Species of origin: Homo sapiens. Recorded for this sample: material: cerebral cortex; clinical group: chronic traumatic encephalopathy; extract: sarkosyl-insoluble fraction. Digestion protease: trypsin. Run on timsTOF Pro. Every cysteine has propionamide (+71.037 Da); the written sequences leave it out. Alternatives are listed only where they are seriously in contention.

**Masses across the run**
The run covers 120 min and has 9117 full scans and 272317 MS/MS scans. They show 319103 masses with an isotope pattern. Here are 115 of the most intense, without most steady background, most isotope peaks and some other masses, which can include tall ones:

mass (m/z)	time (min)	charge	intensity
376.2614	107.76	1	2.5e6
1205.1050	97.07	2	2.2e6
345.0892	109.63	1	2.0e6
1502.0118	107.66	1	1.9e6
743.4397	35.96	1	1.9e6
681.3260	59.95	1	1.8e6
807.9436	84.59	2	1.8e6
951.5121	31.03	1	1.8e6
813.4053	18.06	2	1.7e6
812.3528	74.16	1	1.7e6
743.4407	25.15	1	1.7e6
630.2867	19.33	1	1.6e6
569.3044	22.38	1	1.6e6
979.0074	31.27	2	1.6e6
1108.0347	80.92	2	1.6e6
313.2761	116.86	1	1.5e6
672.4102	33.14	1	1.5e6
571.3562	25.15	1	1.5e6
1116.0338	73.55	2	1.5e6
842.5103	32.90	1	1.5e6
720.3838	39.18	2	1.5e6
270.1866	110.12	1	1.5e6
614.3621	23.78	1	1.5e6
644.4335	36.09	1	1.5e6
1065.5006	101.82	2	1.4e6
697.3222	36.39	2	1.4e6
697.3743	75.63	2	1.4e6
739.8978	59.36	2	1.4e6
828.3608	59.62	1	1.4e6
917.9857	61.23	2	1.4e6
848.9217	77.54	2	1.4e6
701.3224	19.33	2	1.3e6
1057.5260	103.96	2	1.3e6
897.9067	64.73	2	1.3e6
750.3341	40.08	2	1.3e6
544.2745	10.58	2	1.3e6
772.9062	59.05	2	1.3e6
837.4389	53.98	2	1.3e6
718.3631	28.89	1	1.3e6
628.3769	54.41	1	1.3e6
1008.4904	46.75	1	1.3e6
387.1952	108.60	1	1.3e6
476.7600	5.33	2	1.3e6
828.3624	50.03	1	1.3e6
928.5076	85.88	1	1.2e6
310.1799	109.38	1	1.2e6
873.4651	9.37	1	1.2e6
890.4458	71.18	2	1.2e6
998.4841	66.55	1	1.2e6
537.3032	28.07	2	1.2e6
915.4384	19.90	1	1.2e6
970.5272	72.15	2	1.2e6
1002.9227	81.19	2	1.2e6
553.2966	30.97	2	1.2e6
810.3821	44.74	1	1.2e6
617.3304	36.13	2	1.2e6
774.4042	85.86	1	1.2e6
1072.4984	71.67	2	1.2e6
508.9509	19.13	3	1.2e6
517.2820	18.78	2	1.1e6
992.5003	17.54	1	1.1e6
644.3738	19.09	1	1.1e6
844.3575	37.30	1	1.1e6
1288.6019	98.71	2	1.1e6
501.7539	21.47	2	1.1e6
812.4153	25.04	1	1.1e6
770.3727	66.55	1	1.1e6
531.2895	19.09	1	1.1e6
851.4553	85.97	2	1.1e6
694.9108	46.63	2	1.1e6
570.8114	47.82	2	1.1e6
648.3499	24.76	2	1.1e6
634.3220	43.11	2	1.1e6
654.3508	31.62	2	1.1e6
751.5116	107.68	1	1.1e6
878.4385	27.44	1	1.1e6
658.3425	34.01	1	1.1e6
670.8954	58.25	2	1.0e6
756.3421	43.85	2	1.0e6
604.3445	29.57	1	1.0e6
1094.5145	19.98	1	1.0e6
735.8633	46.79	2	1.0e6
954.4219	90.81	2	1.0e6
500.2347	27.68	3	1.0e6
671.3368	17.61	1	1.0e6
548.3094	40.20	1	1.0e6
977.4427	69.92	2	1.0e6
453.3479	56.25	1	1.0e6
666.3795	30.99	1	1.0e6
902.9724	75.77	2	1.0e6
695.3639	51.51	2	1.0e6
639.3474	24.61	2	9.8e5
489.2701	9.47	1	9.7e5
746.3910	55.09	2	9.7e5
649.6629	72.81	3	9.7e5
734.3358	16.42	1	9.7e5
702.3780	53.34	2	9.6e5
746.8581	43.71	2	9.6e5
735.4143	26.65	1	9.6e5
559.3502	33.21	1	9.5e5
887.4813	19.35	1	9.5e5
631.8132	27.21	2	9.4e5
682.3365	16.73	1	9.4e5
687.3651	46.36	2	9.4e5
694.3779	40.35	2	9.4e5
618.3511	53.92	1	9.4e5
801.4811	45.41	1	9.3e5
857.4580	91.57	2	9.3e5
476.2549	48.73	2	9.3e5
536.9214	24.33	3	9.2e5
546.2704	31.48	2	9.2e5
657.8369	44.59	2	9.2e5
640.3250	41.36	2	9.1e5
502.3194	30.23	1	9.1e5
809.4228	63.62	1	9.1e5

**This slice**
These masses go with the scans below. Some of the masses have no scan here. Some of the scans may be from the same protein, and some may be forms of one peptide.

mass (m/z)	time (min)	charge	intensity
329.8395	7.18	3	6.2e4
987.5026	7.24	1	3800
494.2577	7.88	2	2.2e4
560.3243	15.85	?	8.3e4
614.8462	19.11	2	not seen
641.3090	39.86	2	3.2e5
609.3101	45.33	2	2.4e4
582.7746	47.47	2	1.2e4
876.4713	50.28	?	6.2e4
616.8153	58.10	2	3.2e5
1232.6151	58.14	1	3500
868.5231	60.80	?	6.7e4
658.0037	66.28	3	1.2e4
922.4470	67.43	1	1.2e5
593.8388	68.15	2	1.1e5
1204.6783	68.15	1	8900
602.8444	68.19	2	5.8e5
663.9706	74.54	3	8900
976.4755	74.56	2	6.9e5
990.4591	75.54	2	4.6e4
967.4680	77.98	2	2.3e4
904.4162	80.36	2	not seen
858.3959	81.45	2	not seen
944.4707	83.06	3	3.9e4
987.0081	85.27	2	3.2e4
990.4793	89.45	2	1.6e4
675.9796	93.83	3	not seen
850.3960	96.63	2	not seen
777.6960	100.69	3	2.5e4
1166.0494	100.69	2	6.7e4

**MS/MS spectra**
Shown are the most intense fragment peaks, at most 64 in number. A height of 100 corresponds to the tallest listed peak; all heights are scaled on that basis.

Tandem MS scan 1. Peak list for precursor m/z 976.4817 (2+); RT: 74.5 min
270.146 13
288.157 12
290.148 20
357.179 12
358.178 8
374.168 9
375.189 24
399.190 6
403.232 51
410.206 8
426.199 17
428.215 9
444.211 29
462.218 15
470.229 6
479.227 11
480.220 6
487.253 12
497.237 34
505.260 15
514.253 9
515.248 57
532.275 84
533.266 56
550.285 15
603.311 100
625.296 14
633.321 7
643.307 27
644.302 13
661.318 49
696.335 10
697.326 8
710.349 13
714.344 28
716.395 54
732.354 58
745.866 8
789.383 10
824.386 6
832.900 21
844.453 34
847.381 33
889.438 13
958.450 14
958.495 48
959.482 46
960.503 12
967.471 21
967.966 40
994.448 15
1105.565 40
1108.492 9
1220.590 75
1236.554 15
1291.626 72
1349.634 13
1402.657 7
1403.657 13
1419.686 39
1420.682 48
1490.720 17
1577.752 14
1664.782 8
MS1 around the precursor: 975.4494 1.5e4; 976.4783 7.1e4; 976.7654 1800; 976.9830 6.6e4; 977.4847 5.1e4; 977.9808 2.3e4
Candidate: SSLSSAQADFNQLAELDR
Match confidence: confident, 99%
Protein: Spectrin alpha chain, non-erythrocytic 1 (SPTAN1, Q13813)
Assignments:
270.146,b3-H2O
288.157,b3
290.148,y2
357.179,b4-H2O
374.168,SSAQ internal
375.189,b4
403.232,y3
444.211,b5-H2O
462.218,b5
515.248,b6-H2O
532.275,y4
603.311,y5
633.321,a7
643.307,b7-H2O
661.318,b7
710.349,y12^2
714.344,b8-H2O
716.395,y6
732.354,b8
745.866,y13^2
789.383,y14^2
824.386,y15-NH3^2
832.900,y15^2
844.453,y7
847.381,b9
889.438,y16^2
958.495,y8
967.471,prec-H2O^2
967.966,prec-NH3^2
994.448,b10
1105.565,y9
1108.492,b11
1220.590,y10
1236.554,b12
1291.626,y11
1349.634,b13
1402.657,b14-H2O
1403.657,b14-NH3
1419.686,y12
1420.682,b14
1490.720,y13
1577.752,y14
1664.782,y15

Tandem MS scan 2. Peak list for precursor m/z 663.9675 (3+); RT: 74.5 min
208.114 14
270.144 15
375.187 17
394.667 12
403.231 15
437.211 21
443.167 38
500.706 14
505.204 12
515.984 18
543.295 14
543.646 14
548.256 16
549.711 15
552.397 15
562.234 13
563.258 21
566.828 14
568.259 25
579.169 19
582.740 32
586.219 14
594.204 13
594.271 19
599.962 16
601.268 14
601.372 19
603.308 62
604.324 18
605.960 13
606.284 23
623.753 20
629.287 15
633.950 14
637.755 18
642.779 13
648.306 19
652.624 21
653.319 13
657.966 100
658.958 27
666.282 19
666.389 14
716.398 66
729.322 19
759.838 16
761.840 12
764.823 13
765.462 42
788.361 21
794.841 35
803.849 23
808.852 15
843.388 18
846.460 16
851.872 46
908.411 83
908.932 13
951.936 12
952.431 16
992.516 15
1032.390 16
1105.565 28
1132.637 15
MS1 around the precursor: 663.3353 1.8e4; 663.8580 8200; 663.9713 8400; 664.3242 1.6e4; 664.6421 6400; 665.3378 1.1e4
Against scan 1, the neutral mass is about 37.93 Da heavier. Recurring here: that scan's b4, y3, y5, y6 and y9. Shifted by that mass, divided by the ion's charge: scan 1's b10 to 1032.390, y12^2 to 729.322, y15^2 to 851.872, y16^2 to 908.411.
Candidate: SSLSSAQADFNQLAELDR plus a calcium ion in place of two protons (+37.947 Da), site not determined
Match confidence: fairly confident, 90%
Protein: Spectrin alpha chain, non-erythrocytic 1 (SPTAN1, Q13813)
Assignments:
270.144,b3-H2O
375.187,b4
403.231,y3
603.308,y5
657.966,prec-H2O^3
716.398,y6
729.322,y12^2
851.872,y15^2
908.411,y16^2
951.936,y17^2
952.431,y17^2+i
1032.390,b10
1105.565,y9

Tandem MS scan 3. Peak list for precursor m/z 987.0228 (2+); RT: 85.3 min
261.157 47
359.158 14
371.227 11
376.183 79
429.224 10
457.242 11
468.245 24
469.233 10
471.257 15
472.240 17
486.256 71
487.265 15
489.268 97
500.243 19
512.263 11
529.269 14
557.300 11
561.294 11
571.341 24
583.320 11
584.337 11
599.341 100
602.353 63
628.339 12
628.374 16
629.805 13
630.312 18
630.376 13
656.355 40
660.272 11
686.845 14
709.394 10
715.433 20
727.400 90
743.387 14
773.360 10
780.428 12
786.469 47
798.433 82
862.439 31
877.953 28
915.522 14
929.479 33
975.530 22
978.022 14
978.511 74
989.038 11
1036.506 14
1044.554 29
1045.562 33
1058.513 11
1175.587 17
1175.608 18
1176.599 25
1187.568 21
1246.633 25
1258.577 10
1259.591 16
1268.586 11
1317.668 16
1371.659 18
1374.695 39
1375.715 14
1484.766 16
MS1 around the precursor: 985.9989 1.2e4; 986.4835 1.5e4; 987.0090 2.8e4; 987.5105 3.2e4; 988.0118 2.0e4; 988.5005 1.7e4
Candidate: KIEDLGAAMEEALILDNK
Match confidence: confident, 99%
Protein: Spectrin alpha chain, non-erythrocytic 1 (SPTAN1, Q13813)
Assignments:
261.157,y2
359.158,y3-NH3
371.227,b3
376.183,y3
468.245,b4-H2O
469.233,b4-NH3
471.257,y4-H2O
472.240,y4-NH3
486.256,b4
489.268,y4
571.341,a5
584.337,y5-H2O
599.341,b5
602.353,y5
629.805,b12^2
630.312,b12^2+i
656.355,b6
709.394,b7-H2O
715.433,y6
727.400,b7
780.428,b8-H2O
786.469,y7
798.433,b8
915.522,y8
929.479,b9
978.022,prec-H2O^2
978.511,prec-NH3^2
1044.554,y9
1045.562,y9+i
1058.513,b10
1175.608,y10
1187.568,b11
1246.633,y11
1258.577,b12
1317.668,y12
1371.659,b13
1374.695,y13
1484.766,b14

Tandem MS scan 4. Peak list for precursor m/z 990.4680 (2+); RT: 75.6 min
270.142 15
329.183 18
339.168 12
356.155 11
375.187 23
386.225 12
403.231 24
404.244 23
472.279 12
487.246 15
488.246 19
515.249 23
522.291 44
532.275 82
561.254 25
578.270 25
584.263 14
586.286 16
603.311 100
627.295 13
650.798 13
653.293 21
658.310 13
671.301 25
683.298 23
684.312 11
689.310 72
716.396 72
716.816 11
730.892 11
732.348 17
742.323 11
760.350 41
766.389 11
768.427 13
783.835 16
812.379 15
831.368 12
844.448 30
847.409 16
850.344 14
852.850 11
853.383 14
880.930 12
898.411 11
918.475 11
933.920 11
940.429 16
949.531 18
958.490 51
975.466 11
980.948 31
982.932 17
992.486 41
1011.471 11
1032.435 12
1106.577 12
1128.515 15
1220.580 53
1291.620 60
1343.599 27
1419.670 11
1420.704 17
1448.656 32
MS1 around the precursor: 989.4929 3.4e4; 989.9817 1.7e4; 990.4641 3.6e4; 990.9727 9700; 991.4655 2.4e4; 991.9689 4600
Relative to scan 1, the neutral mass is about 27.97 Da heavier. The peaks in common include scan 1's y4, y5, y6, y7, y8, y10, y11 and y12. Shifted by that mass: scan 1's b14 to 1448.656.
Candidate: SSLSS[Formyl]AQADFNQLAELDR
Match confidence: leaning, 70%
Not ruled out: SSLS[Formyl]SAQADFNQLAELDR [doubtful, 5%]; [Formyl]-SSLSSAQADFNQLAELDR [doubtful, 5%]
Protein: Spectrin alpha chain, non-erythrocytic 1 (SPTAN1, Q13813)
Assignments (best match):
270.142,b3-H2O
375.187,b4
403.231,y3
515.249,y4-NH3
532.275,y4
561.254,b6
586.286,y5-NH3
603.311,y5
671.301,b7-H2O
689.310,b7
716.396,y6
732.348,a8
742.323,b8-H2O
760.350,b8
844.448,y7
958.490,y8
1220.580,y10
1291.620,y11
1419.670,y12
1448.656,b14

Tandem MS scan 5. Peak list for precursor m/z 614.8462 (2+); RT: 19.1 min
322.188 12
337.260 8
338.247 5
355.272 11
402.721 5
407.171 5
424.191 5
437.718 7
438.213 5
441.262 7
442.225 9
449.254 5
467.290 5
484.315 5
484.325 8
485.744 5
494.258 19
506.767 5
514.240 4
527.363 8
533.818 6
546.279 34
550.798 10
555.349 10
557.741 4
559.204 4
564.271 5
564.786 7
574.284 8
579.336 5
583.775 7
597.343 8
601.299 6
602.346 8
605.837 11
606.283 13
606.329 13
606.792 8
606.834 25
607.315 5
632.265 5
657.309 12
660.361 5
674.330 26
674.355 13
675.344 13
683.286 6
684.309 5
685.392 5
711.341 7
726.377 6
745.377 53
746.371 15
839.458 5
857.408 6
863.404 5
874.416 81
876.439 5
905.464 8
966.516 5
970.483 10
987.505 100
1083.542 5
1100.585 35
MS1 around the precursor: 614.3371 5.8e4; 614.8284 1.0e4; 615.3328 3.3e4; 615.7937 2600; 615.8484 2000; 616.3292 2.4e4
Candidate: KLLEAQSHFR
Match confidence: confident, 99%
Protein: Spectrin alpha chain, non-erythrocytic 1 (SPTAN1, Q13813)
Assignments:
322.188,y2
337.260,b3-H2O
338.247,b3-NH3
355.272,b3
437.718,y7^2
442.225,y3-NH3
467.290,b4-NH3
484.315,b4
485.744,y8-NH3^2
494.258,y8^2
546.279,y4
550.798,y9^2
555.349,b5
605.837,prec-H2O^2
606.329,prec-NH3^2
657.309,y5-NH3
745.377,y6
874.416,y7
970.483,y8-NH3
987.505,y8
1100.585,y9

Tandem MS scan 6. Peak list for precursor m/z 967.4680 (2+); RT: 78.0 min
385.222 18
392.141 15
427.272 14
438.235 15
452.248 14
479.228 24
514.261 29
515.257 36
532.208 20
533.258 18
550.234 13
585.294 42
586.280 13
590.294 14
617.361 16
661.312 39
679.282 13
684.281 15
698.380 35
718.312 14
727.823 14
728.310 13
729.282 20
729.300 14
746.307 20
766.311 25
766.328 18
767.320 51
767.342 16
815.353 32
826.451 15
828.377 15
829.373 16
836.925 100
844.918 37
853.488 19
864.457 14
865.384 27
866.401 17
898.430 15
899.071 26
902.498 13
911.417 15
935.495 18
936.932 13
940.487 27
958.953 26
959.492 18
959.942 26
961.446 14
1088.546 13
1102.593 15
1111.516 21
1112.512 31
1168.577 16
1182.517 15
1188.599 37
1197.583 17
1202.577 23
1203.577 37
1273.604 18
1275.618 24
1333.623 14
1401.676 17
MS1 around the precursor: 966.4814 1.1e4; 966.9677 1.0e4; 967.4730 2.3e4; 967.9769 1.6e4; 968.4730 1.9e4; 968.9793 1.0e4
Compared with scan 1, the neutral mass is about 18.03 Da lighter. The peaks in common include scan 1's b7. Shifted by that mass: that scan's y5 to 585.294, y6 to 698.380, y8 to 940.487, y10 to 1202.577, y11 to 1273.604.
Candidate: SSLSSAQADFNQLAELD[Dehydrated]R
Match confidence: leaning, 70%
Not ruled out: SSLSSAQADFNQLAE[Dehydrated]LDR [doubtful, 15%]
Protein: Spectrin alpha chain, non-erythrocytic 1 (SPTAN1, Q13813)
Assignments (best match):
385.222,y3
514.261,y4
533.258,b6
585.294,y5
661.312,b7
698.380,y6
826.451,y7
829.373,b9-H2O
940.487,y8
958.953,prec-NH3^2
1202.577,y10
1273.604,y11
1401.676,y12

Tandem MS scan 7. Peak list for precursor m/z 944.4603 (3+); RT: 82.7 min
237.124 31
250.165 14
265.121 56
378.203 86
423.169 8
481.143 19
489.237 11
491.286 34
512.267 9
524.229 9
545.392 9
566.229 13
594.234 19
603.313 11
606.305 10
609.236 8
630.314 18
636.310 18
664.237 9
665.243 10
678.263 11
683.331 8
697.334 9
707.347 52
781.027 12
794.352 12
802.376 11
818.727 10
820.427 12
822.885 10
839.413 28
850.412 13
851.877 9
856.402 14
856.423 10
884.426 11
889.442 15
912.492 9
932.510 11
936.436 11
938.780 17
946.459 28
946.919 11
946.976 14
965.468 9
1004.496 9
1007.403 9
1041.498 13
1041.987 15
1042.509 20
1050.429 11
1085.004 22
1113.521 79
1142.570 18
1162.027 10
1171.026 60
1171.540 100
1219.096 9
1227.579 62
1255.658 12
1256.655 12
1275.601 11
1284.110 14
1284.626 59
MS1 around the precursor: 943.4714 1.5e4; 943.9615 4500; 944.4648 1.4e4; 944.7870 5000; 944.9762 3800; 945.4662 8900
Candidate: TYLLDGSCMVEESGTLESQLEATKR
Match confidence: fairly confident, 90%
Protein: Spectrin alpha chain, non-erythrocytic 1 (SPTAN1, Q13813)
Assignments:
237.124,a2
265.121,b2
378.203,b3
491.286,b4
606.305,b5
839.413,y15^2
932.510,y8
938.780,prec-NH3^3
1041.498,y18^2
1085.004,y19^2
1113.521,y20^2
1162.027,y21-H2O^2
1171.026,y21^2
1227.579,y22^2
1275.601,y23-NH3^2
1284.110,y23^2

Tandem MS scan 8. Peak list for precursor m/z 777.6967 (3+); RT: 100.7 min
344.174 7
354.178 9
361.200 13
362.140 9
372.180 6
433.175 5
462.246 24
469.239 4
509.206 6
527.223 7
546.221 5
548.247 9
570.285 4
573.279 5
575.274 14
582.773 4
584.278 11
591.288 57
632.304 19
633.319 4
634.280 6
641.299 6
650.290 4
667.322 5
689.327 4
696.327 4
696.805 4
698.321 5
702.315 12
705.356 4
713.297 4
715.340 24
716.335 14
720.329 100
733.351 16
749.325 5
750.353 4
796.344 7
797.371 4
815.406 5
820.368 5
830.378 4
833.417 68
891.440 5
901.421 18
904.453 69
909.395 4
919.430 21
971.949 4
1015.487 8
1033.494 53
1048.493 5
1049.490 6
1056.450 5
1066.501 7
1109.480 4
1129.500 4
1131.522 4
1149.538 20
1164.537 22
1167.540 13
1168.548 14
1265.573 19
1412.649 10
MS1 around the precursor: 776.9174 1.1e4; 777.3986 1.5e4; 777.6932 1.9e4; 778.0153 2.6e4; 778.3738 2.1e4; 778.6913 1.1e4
Candidate: VASNPYTWFTMEALEETWR
Match confidence: confident, 99%
Protein: Spectrin alpha chain, non-erythrocytic 1 (SPTAN1, Q13813)
Assignments:
344.174,y2-NH3
354.178,b4-H2O
361.200,y2
362.140,TME internal
433.175,TMEA internal
462.246,y3
469.239,b5
509.206,FTME internal
546.221,EETW internal
548.247,PYTW internal
573.279,y4-H2O
582.773,y9^2
591.288,y4
632.304,b6
698.321,y11-NH3^2
702.315,y5-H2O
705.356,a7
715.340,b7-H2O
720.329,y5
733.351,b7
815.406,y6-H2O
833.417,y6
891.440,a8
901.421,b8-H2O
904.453,y7
919.430,b8
1015.487,y8-H2O
1033.494,y8
1048.493,b9-H2O
1066.501,b9
1149.538,b10-H2O
1164.537,y9
1167.540,b10
1168.548,b10+i
1265.573,y10
1412.649,y11

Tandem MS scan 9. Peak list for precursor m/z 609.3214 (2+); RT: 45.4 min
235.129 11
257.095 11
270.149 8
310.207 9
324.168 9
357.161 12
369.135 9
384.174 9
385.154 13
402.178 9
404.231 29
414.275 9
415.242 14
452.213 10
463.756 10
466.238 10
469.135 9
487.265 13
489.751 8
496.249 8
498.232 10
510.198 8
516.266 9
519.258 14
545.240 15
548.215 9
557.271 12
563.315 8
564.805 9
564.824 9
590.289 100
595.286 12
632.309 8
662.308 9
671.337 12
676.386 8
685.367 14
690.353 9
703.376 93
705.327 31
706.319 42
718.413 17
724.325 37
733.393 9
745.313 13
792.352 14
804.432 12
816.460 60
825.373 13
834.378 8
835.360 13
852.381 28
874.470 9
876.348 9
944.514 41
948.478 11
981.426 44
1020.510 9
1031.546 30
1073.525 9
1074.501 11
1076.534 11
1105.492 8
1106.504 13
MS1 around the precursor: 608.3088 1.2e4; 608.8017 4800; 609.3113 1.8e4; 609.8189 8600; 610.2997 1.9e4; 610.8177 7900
Candidate: WSQLLAN[Deamidated]SAAR
Match confidence: confident, 98%
Protein: Spectrin alpha chain, non-erythrocytic 1 (SPTAN1, Q13813)
Assignments:
384.174,b3-H2O
385.154,b3-NH3
402.178,b3
404.231,y4
463.756,y9-H2O^2
498.232,b4-NH3
519.258,y5
590.289,y6
685.367,y7-H2O
703.376,y7
816.460,y8
944.514,y9
1031.546,y10

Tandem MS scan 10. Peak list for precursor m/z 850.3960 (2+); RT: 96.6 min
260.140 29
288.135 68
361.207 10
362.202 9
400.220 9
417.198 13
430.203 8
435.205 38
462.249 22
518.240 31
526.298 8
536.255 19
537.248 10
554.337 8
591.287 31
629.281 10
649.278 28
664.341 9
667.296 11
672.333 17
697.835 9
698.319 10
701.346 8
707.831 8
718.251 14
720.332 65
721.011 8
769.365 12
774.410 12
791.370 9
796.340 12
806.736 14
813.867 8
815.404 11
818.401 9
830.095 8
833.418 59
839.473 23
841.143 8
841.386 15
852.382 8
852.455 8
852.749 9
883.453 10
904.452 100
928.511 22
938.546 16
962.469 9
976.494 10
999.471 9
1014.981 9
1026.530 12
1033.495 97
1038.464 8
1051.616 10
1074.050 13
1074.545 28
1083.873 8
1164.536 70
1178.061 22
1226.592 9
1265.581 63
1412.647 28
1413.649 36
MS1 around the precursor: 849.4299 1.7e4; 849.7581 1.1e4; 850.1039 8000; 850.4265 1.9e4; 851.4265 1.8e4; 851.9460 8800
Against scan 8, the neutral mass is about 631.29 Da lighter. Recurring here: that scan's y4, y5, y6, y7, y8, y9, y10 and y11. Moved by the same mass: that scan's b8 to 288.135 (b2 here), b9 to 435.205 (b3 here), b10 to 536.255 (b4 here).
Candidate: TWFTMEALEETWR
Match confidence: confident, 99%
Protein: Spectrin alpha chain, non-erythrocytic 1 (SPTAN1, Q13813)
Assignments:
260.140,a2
288.135,b2
417.198,b3-H2O
435.205,b3
462.249,y3
518.240,b4-H2O
536.255,b4
591.287,y4
649.278,b5-H2O
667.296,b5
697.835,y11-H2O^2
698.319,y11-NH3^2
720.332,y5
791.370,y12-NH3^2
796.340,b6
815.404,y6-H2O
833.418,y6
841.386,prec-H2O^2
904.452,y7
1033.495,y8
1164.536,y9
1265.581,y10
1412.647,y11
1413.649,y11+i

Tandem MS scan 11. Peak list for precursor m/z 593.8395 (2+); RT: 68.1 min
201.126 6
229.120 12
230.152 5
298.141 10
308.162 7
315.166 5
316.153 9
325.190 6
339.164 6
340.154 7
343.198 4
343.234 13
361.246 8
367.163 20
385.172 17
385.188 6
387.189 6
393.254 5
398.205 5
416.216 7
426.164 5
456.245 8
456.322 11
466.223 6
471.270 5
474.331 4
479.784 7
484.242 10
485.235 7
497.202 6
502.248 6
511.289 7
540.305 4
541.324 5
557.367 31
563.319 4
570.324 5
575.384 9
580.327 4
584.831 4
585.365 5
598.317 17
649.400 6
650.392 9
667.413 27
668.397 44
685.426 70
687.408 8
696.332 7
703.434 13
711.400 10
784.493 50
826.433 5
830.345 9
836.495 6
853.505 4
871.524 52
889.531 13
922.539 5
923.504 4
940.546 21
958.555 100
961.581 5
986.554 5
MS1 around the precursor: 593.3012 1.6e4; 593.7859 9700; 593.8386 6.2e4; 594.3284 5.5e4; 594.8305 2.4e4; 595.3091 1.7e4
Candidate: DLSSVQTLLT[Dehydrated]K
Match confidence: tentative, 45%
Not ruled out: DLSSVQT[Dehydrated]LLTK [tentative, 45%]
Protein: Spectrin alpha chain, non-erythrocytic 1 (SPTAN1, Q13813)
Assignments (best match):
201.126,a2
229.120,b2
230.152,y2
298.141,b3-H2O
315.166,SVQ internal
316.153,b3
325.190,QTL-H2O internal
343.198,QTL internal
343.234,y3
385.172,b4-H2O
416.216,SVQT internal
456.322,y4
471.270,y9-NH3^2
479.784,y9^2
484.242,b5-H2O
502.248,b5
557.367,y5
584.831,prec-H2O^2
667.413,y6-H2O
668.397,y6-NH3
685.426,y6
784.493,y7
826.433,b8-H2O
853.505,y8-H2O
871.524,y8
940.546,y9-H2O
958.555,y9

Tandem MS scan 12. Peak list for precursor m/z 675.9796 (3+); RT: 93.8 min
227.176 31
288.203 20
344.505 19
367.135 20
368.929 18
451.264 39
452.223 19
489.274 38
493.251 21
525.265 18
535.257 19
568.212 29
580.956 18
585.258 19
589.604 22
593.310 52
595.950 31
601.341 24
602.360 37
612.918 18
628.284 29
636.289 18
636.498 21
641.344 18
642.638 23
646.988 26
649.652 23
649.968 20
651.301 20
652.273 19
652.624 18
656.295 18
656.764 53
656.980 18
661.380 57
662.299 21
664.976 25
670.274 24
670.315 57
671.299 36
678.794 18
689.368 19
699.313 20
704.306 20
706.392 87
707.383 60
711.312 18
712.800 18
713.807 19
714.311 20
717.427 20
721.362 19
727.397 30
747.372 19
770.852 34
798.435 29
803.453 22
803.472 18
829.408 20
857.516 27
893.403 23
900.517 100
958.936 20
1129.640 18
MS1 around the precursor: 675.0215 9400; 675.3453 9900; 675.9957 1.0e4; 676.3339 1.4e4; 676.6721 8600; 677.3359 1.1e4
Candidate: unassigned

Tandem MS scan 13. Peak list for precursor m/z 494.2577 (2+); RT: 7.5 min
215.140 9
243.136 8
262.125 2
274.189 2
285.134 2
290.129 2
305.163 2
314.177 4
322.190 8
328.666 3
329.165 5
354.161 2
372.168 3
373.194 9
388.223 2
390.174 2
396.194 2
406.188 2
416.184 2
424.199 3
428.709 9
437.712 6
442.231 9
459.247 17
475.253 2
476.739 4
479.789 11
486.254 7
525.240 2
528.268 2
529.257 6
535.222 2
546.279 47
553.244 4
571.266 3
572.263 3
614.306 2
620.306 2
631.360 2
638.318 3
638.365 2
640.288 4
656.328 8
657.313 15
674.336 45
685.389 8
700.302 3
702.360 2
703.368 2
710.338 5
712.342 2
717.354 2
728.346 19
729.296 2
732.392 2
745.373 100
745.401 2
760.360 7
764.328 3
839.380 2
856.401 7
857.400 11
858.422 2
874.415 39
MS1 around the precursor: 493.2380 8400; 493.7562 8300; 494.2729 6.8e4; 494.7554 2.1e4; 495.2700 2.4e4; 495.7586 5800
Compared with scan 5, this peptide measures about 241.18 Da lighter. Shared peaks include scan 5's y2, y4, y6, y7 and y7^2. Shifted by that mass: scan 5's b4 to 243.136 (b2 here), b5 to 314.177 (b3 here).
Candidate: LEAQSHFR
Match confidence: confident, 99%
Protein: Spectrin alpha chain, non-erythrocytic 1 (SPTAN1, Q13813)
Assignments:
215.140,a2
243.136,b2
285.134,HF internal
305.163,y2-NH3
314.177,b3
322.190,y2
328.666,y5-H2O^2
372.168,SHF internal
373.194,y6^2
428.709,y7-H2O^2
437.712,y7^2
442.231,b4
459.247,y3
528.268,y4-H2O
529.257,b5
546.279,y4
656.328,y5-H2O
657.313,y5-NH3
674.336,y5
728.346,y6-NH3
745.373,y6
856.401,y7-H2O
857.400,y7-NH3
874.415,y7

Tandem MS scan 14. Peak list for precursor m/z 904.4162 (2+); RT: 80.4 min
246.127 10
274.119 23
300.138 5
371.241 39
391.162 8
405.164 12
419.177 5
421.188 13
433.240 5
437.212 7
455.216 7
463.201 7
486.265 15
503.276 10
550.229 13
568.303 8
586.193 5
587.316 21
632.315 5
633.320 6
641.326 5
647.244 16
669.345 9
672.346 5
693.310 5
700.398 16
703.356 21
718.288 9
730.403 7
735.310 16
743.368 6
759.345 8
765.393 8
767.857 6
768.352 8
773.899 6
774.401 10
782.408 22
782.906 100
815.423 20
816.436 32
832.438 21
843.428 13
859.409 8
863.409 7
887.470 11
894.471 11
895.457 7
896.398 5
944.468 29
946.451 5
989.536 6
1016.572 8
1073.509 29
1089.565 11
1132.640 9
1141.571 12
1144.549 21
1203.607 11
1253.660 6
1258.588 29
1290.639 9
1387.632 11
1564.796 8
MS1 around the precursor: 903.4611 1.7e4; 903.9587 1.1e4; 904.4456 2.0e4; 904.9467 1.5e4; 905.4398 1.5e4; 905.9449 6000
Candidate: SWFENAEEDLTDPVR
Match confidence: confident, 99%
Protein: Spectrin alpha chain, non-erythrocytic 1 (SPTAN1, Q13813)
Assignments:
246.127,a2
274.119,b2
371.241,y3
391.162,FEN internal
421.188,b3
463.201,WFE internal
486.265,y4
550.229,b4
587.316,y5
647.244,b5-NH3
700.398,y6
718.288,b6-NH3
735.310,b6
759.345,y13-NH3^2
767.857,y13^2
768.352,y13^2+i
815.423,y7
944.468,y8
1073.509,y9
1144.549,y10
1258.588,y11
1387.632,y12

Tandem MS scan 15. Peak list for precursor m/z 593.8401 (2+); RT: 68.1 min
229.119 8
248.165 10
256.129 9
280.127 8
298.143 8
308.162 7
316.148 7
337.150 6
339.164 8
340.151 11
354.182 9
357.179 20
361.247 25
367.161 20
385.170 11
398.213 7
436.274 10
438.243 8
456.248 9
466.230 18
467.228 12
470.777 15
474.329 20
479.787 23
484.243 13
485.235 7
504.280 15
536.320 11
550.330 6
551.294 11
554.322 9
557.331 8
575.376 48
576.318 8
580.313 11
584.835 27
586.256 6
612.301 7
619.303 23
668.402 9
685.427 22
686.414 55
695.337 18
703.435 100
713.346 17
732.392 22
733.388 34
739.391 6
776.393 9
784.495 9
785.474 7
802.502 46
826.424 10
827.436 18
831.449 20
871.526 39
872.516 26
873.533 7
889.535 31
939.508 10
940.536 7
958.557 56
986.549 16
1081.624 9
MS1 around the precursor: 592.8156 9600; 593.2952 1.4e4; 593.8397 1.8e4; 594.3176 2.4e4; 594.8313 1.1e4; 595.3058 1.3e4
Candidate: DLSS[Dehydrated]VQTLLTK
Match confidence: tentative, 55%
Not ruled out: DLS[Dehydrated]SVQTLLTK [doubtful, 35%]
Protein: Spectrin alpha chain, non-erythrocytic 1 (SPTAN1, Q13813)
Assignments (best match):
229.119,b2
248.165,y2
256.129,SS[Dehydrated]V internal
298.143,b3-H2O
316.148,b3
357.179,a4
361.247,y3
367.161,b4-H2O
385.170,b4
436.274,y8^2
456.248,a5
466.230,b5-H2O
470.777,y9-H2O^2
474.329,y4
479.787,y9^2
484.243,b5
536.320,y10^2
575.376,y5
584.835,prec-H2O^2
612.301,b6
685.427,y6-H2O
686.414,y6-NH3
695.337,b7-H2O
703.435,y6
713.346,b7
784.495,y7-H2O
785.474,y7-NH3
802.502,y7
826.424,b8
871.526,y8
939.508,b9
940.536,y9-H2O
958.557,y9

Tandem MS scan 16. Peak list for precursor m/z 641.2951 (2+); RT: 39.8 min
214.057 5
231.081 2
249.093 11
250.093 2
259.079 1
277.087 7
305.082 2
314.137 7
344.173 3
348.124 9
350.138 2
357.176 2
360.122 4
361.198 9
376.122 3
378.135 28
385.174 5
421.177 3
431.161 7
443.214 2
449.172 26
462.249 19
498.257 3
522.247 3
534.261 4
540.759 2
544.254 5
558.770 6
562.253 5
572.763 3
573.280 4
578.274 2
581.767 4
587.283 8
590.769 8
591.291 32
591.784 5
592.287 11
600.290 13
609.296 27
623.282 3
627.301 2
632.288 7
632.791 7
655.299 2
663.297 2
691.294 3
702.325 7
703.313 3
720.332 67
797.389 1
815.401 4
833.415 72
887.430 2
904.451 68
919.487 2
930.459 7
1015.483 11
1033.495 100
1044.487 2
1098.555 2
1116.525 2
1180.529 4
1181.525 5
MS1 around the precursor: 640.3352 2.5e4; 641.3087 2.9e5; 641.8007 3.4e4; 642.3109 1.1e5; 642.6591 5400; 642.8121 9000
Against scan 10, this peptide measures about 418.20 Da lighter. Shared peaks include that scan's y3, y4, y5, y6, y7 and y8. Moved by the same mass: scan 10's b5 to 249.093 (b2 here), b6 to 378.135 (b3 here).
Candidate: TM[Oxidation]EALEETWR
Match confidence: confident, 99%
Protein: Spectrin alpha chain, non-erythrocytic 1 (SPTAN1, Q13813)
Assignments:
231.081,b2-H2O
249.093,b2
277.087,M[Oxidation]E internal
314.137,b3-CH4SO
344.173,y2-NH3
348.124,M[Oxidation]EA internal
350.138,a3
360.122,b3-H2O
361.198,y2
378.135,b3
385.174,b4-CH4SO
421.177,a4
431.161,b4-H2O
443.214,EALE internal
449.172,b4
462.249,y3
498.257,b5-CH4SO
534.261,a5
558.770,y9-CH4SO^2
562.253,b5
573.280,y4-H2O
581.767,y9-H2O^2
590.769,y9^2
591.291,y4
609.296,prec-CH4SO^2
627.301,b6-CH4SO
632.288,prec-H2O^2
632.791,prec-H2O^2+i
691.294,b6
702.325,y5-H2O
703.313,y5-NH3
720.332,y5
815.401,y6-H2O
833.415,y6
887.430,y7-NH3
904.451,y7
1015.483,y8-H2O
1033.495,y8
1180.529,y9
1181.525,y9+i

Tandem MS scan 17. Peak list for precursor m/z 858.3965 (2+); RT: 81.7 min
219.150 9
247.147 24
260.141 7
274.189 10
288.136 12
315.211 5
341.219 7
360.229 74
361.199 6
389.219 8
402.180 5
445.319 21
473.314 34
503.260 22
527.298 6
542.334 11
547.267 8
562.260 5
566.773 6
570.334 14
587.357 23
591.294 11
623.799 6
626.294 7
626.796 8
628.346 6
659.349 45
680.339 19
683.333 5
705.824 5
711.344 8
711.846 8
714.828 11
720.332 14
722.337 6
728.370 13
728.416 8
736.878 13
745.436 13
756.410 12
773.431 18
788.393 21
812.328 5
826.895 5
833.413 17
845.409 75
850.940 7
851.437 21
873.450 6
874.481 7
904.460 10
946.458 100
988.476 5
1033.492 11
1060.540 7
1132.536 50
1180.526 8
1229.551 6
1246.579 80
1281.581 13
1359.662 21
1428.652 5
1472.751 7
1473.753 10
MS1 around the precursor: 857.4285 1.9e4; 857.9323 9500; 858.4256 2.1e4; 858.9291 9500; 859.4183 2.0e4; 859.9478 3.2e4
Compared with scan 10, the neutral mass is about 16.00 Da heavier. The peaks in common include that scan's b2, y4, y5, y6, y7 and y8. Moved by the same mass: scan 10's b6 to 812.328, y9 to 1180.526, y10 to 1281.581, y11 to 1428.652.
Candidate: TWFTM[Oxidation]EALEETWR
Match confidence: fairly confident, 90%
Protein: Spectrin alpha chain, non-erythrocytic 1 (SPTAN1, Q13813)
Assignments:
260.141,a2
288.136,b2
361.199,y2
591.294,y4
705.824,y11-H2O^2
714.828,y11^2
720.332,y5
812.328,b6
833.413,y6
904.460,y7
1033.492,y8
1180.526,y9
1281.581,y10
1428.652,y11

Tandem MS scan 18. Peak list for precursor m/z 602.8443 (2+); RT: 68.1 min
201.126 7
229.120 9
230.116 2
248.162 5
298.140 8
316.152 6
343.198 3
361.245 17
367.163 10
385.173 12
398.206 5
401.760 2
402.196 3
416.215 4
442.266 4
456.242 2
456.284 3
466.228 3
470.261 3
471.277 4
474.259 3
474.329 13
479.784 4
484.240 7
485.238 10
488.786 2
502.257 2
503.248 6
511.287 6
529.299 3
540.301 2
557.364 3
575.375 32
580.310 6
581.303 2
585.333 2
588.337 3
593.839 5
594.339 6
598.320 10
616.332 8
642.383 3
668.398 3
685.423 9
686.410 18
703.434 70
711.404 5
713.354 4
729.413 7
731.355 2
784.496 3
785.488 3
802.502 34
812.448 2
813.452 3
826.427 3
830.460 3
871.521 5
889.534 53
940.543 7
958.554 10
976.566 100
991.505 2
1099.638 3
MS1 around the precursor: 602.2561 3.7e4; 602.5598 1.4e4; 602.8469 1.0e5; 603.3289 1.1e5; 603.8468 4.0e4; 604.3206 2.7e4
Candidate: DLSSVQTLLTK
Match confidence: confident, 99%
Protein: Spectrin alpha chain, non-erythrocytic 1 (SPTAN1, Q13813)
Assignments:
201.126,a2
229.120,b2
248.162,y2
298.140,b3-H2O
316.152,b3
343.198,QTL internal
361.245,y3
385.173,b4-H2O
401.760,y7^2
402.196,SSVQ internal
416.215,SVQT internal
442.266,VQTL internal
456.284,QTLL internal
474.259,a5
474.329,y4
479.784,y9-H2O^2
484.240,b5-H2O
488.786,y9^2
502.257,b5
557.364,y5-H2O
575.375,y5
593.839,prec-H2O^2
594.339,prec-H2O^2+i
685.423,y6-H2O
686.410,y6-NH3
703.434,y6
713.354,b7-H2O
731.355,b7
784.496,y7-H2O
802.502,y7
826.427,b8-H2O
871.521,y8-H2O
889.534,y8
958.554,y9-H2O
976.566,y9

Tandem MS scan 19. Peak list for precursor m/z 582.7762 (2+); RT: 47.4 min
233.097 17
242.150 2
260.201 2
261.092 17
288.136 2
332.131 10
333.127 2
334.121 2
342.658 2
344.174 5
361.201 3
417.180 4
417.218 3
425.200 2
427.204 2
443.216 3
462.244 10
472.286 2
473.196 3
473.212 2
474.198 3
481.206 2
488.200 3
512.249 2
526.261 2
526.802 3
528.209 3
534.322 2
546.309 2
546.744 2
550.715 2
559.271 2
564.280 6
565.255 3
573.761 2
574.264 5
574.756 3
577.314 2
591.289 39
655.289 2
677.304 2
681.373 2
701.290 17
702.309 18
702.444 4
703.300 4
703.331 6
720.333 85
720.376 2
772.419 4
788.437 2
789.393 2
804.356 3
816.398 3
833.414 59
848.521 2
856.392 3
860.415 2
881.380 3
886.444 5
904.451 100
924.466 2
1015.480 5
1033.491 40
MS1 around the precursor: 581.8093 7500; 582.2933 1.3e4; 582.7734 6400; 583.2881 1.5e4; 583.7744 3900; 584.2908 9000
Relative to scan 10, the neutral mass is about 535.24 Da lighter. The peaks in common include that scan's y3, y4, y5, y6, y7 and y8. Moved by the same mass: that scan's b6 to 261.092 (b2 here).
Candidate: MEALEETWR
Match confidence: confident, 99%
Protein: Spectrin alpha chain, non-erythrocytic 1 (SPTAN1, Q13813)
Assignments:
233.097,a2
261.092,b2
288.136,TW internal
332.131,b3
344.174,y2-NH3
361.201,y2
417.180,ETW internal
417.218,y6^2
427.204,b4-H2O
443.216,EALE internal
462.244,y3
573.761,prec-H2O^2
574.264,b5
591.289,y4
702.309,y5-H2O
703.300,b6
720.333,y5
804.356,b7
816.398,y6-NH3
833.414,y6
886.444,y7-H2O
904.451,y7
1015.480,y8-H2O
1033.491,y8

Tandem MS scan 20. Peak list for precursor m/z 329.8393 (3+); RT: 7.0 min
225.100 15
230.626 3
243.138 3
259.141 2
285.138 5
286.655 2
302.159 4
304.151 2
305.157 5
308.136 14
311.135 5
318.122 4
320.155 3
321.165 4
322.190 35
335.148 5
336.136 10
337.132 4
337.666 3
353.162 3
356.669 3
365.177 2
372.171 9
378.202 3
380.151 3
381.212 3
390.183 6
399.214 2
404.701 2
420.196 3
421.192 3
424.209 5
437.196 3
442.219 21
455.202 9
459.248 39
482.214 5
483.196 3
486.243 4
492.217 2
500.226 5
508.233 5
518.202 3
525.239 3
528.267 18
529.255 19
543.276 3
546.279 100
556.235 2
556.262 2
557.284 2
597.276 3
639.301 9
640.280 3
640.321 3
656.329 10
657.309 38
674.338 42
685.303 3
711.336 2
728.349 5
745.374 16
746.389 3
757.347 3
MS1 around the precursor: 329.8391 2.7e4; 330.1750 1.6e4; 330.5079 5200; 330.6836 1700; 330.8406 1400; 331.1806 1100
The same neutral mass as scan 13, at another charge and at about the same time. Shared peaks include scan 13's b2, b5, y2, y3, y4, y5 and y6.
Candidate: LEAQSHFR
Match confidence: confident, 99%
Protein: Spectrin alpha chain, non-erythrocytic 1 (SPTAN1, Q13813)
Assignments:
225.100,SH internal
243.138,b2
305.157,y2-NH3
322.190,y2
337.666,y5^2
442.219,y3-NH3
459.248,y3
500.226,QSHF internal
528.267,y4-H2O
529.255,b5
546.279,y4
656.329,y5-H2O
657.309,y5-NH3
674.338,y5
728.349,y6-NH3
745.374,y6

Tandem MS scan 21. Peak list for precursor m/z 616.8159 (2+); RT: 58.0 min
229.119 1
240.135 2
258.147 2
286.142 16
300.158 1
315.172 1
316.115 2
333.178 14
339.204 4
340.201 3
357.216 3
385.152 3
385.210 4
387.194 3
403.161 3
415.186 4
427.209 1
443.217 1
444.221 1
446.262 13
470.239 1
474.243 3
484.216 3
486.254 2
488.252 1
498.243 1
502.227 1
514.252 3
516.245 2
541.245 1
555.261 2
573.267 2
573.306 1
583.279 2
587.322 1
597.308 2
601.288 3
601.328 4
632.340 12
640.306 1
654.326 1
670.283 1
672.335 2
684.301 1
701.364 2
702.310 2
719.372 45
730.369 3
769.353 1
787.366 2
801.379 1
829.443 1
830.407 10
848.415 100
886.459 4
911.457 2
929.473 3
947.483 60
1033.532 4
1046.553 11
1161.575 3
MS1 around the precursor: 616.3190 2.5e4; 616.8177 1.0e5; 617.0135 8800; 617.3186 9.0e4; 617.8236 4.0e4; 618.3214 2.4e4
Candidate: ADVVESWIGEK
Match confidence: confident, 99%
Protein: Spectrin alpha chain, non-erythrocytic 1 (SPTAN1, Q13813)
Assignments:
229.119,VE internal
258.147,a3
286.142,b3
300.158,IGE internal
315.172,y3-H2O
333.178,y3
357.216,a4
385.152,ESW-H2O internal
385.210,b4
403.161,ESW internal
443.217,DVVE internal
446.262,y4
474.243,y8^2
486.254,a5
502.227,VESW internal
514.252,b5
516.245,ESWI internal
583.279,b6-H2O
601.288,b6
632.340,y5
701.364,y6-H2O
719.372,y6
769.353,b7-H2O
787.366,b7
830.407,y7-H2O
848.415,y7
929.473,y8-H2O
947.483,y8
1046.553,y9
1161.575,y10
Likely interfering peptide: TVFGVEPDLTR, charge 2, m/z 617.33; its peaks: y5 601.328, y6 730.369, y7 829.443, y8 886.459, y9 1033.532

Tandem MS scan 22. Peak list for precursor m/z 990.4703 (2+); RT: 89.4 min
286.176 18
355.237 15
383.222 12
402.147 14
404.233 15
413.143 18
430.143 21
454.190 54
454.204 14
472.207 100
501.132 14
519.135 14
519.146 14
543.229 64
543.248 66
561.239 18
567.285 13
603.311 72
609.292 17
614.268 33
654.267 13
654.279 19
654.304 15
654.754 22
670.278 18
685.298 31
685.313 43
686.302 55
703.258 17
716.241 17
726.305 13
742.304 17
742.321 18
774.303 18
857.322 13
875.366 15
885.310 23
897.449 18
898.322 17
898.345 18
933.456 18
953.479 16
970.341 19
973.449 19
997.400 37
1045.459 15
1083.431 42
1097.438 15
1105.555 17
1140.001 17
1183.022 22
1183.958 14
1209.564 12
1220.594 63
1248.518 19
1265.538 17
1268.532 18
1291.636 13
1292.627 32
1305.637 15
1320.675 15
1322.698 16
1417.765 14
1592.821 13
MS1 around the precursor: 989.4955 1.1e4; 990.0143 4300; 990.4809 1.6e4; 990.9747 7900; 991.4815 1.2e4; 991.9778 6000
Candidate: [Formyl]-SSLSSAQADFNQLAELDR
Match confidence: doubtful, 20%
Not ruled out: SSLS[Formyl]SAQADFNQLAELDR [doubtful, 5%]; SSLSS[Formyl]AQADFNQLAELDR [doubtful, 5%]
Protein: Spectrin alpha chain, non-erythrocytic 1 (SPTAN1, Q13813), if the peptide is right
Assignments (best match):
472.207,b5-H2O
543.248,b6-H2O
603.311,y5
875.366,b9
1105.555,y9
1220.594,y10
1291.636,y11

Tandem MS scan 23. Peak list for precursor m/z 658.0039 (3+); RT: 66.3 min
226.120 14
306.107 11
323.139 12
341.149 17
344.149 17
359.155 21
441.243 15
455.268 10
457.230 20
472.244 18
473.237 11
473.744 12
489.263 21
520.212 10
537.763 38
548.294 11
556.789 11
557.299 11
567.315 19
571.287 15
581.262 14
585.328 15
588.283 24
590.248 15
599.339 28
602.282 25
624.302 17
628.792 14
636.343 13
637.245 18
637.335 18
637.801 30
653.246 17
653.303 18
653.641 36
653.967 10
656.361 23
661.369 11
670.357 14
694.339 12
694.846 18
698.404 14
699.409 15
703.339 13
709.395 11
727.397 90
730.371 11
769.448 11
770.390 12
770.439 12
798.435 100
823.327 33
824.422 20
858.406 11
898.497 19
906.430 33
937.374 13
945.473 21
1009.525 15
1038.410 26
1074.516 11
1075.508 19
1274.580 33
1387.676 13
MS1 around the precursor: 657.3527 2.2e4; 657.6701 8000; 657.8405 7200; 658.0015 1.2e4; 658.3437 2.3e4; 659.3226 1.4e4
Compared with scan 3, the neutral mass is about 1.04 Da lighter. The peaks in common include that scan's b5, b6, b7 and b8.
Candidate: KIEDLGAAM[Oxidation]EEALILDN[Ammonia-loss]K
Match confidence: leaning, 75%
Protein: Spectrin alpha chain, non-erythrocytic 1 (SPTAN1, Q13813), if the peptide is right
Assignments:
226.120,y2-H2O
341.149,y3-H2O
359.155,y3
441.243,y8-NH3^2
472.244,y4
473.237,b9^2
537.763,b10^2
567.315,y5-H2O
585.328,y5
599.339,b5
602.282,b11^2
628.792,b12-H2O^2
637.801,b12^2
656.361,b6
694.339,b13^2
694.846,b13^2+i
698.404,y6
709.395,b7-H2O
727.397,b7
769.448,y7
770.439,a8
798.435,b8
898.497,y8
945.473,b9
1009.525,y9-H2O
1074.516,b10
1274.580,b12
1387.676,b13

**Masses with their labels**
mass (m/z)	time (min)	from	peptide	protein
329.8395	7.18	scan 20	LEAQSHFR	SPTAN1
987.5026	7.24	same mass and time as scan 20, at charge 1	LEAQSHFR	SPTAN1
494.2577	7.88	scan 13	LEAQSHFR	SPTAN1
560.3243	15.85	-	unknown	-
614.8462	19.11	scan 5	KLLEAQSHFR	SPTAN1
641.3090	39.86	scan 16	TM[Oxidation]EALEETWR	SPTAN1
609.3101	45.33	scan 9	WSQLLAN[Deamidated]SAAR	SPTAN1
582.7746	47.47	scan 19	MEALEETWR	SPTAN1
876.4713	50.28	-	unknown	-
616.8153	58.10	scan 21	ADVVESWIGEK	SPTAN1
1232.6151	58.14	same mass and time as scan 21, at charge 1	ADVVESWIGEK	SPTAN1
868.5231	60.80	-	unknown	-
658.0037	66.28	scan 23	KIEDLGAAM[Oxidation]EEALILDN[Ammonia-loss]K (uncertain)	SPTAN1, if the peptide is right
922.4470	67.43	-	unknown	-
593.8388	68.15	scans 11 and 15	DLSS[Dehydrated]VQTLLTK (site uncertain)	SPTAN1
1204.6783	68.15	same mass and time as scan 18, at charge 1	DLSSVQTLLTK	SPTAN1
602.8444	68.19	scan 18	DLSSVQTLLTK	SPTAN1
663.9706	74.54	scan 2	SSLSSAQADFNQLAELDR with a calcium ion in place of two protons (+37.947 Da); the site is not settled	SPTAN1
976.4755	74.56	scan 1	SSLSSAQADFNQLAELDR	SPTAN1
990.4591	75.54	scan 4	SSLSS[Formyl]AQADFNQLAELDR (site uncertain)	SPTAN1
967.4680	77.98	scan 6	SSLSSAQADFNQLAELD[Dehydrated]R (site uncertain)	SPTAN1
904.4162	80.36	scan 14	SWFENAEEDLTDPVR	SPTAN1
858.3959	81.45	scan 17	TWFTM[Oxidation]EALEETWR	SPTAN1
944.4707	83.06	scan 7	TYLLDGSCMVEESGTLESQLEATKR	SPTAN1
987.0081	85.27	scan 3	KIEDLGAAMEEALILDNK	SPTAN1
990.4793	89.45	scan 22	[Formyl]-SSLSSAQADFNQLAELDR (only a guess)	SPTAN1, if the peptide is right
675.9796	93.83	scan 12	unknown	-
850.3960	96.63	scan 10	TWFTMEALEETWR	SPTAN1
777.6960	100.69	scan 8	VASNPYTWFTMEALEETWR	SPTAN1
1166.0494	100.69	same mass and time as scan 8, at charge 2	VASNPYTWFTMEALEETWR	SPTAN1

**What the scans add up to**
- Scans 1, 2, 3, 4, 5, 6, 7, 8, 9, 10, 11, 13, 14, 15, 16, 17, 18, 19, 20 and 21: 13 peptides of Spectrin alpha chain, non-erythrocytic 1 (SPTAN1, Q13813). These scans cover residues 1985-1995, 2007-2017, 2065-2075, 2078-2087, 2105-2119, 2138-2155, 2162-2180, 2226-2250 and 2264-2281 of its 2472 residues. Scans 22 and 23 may belong here too.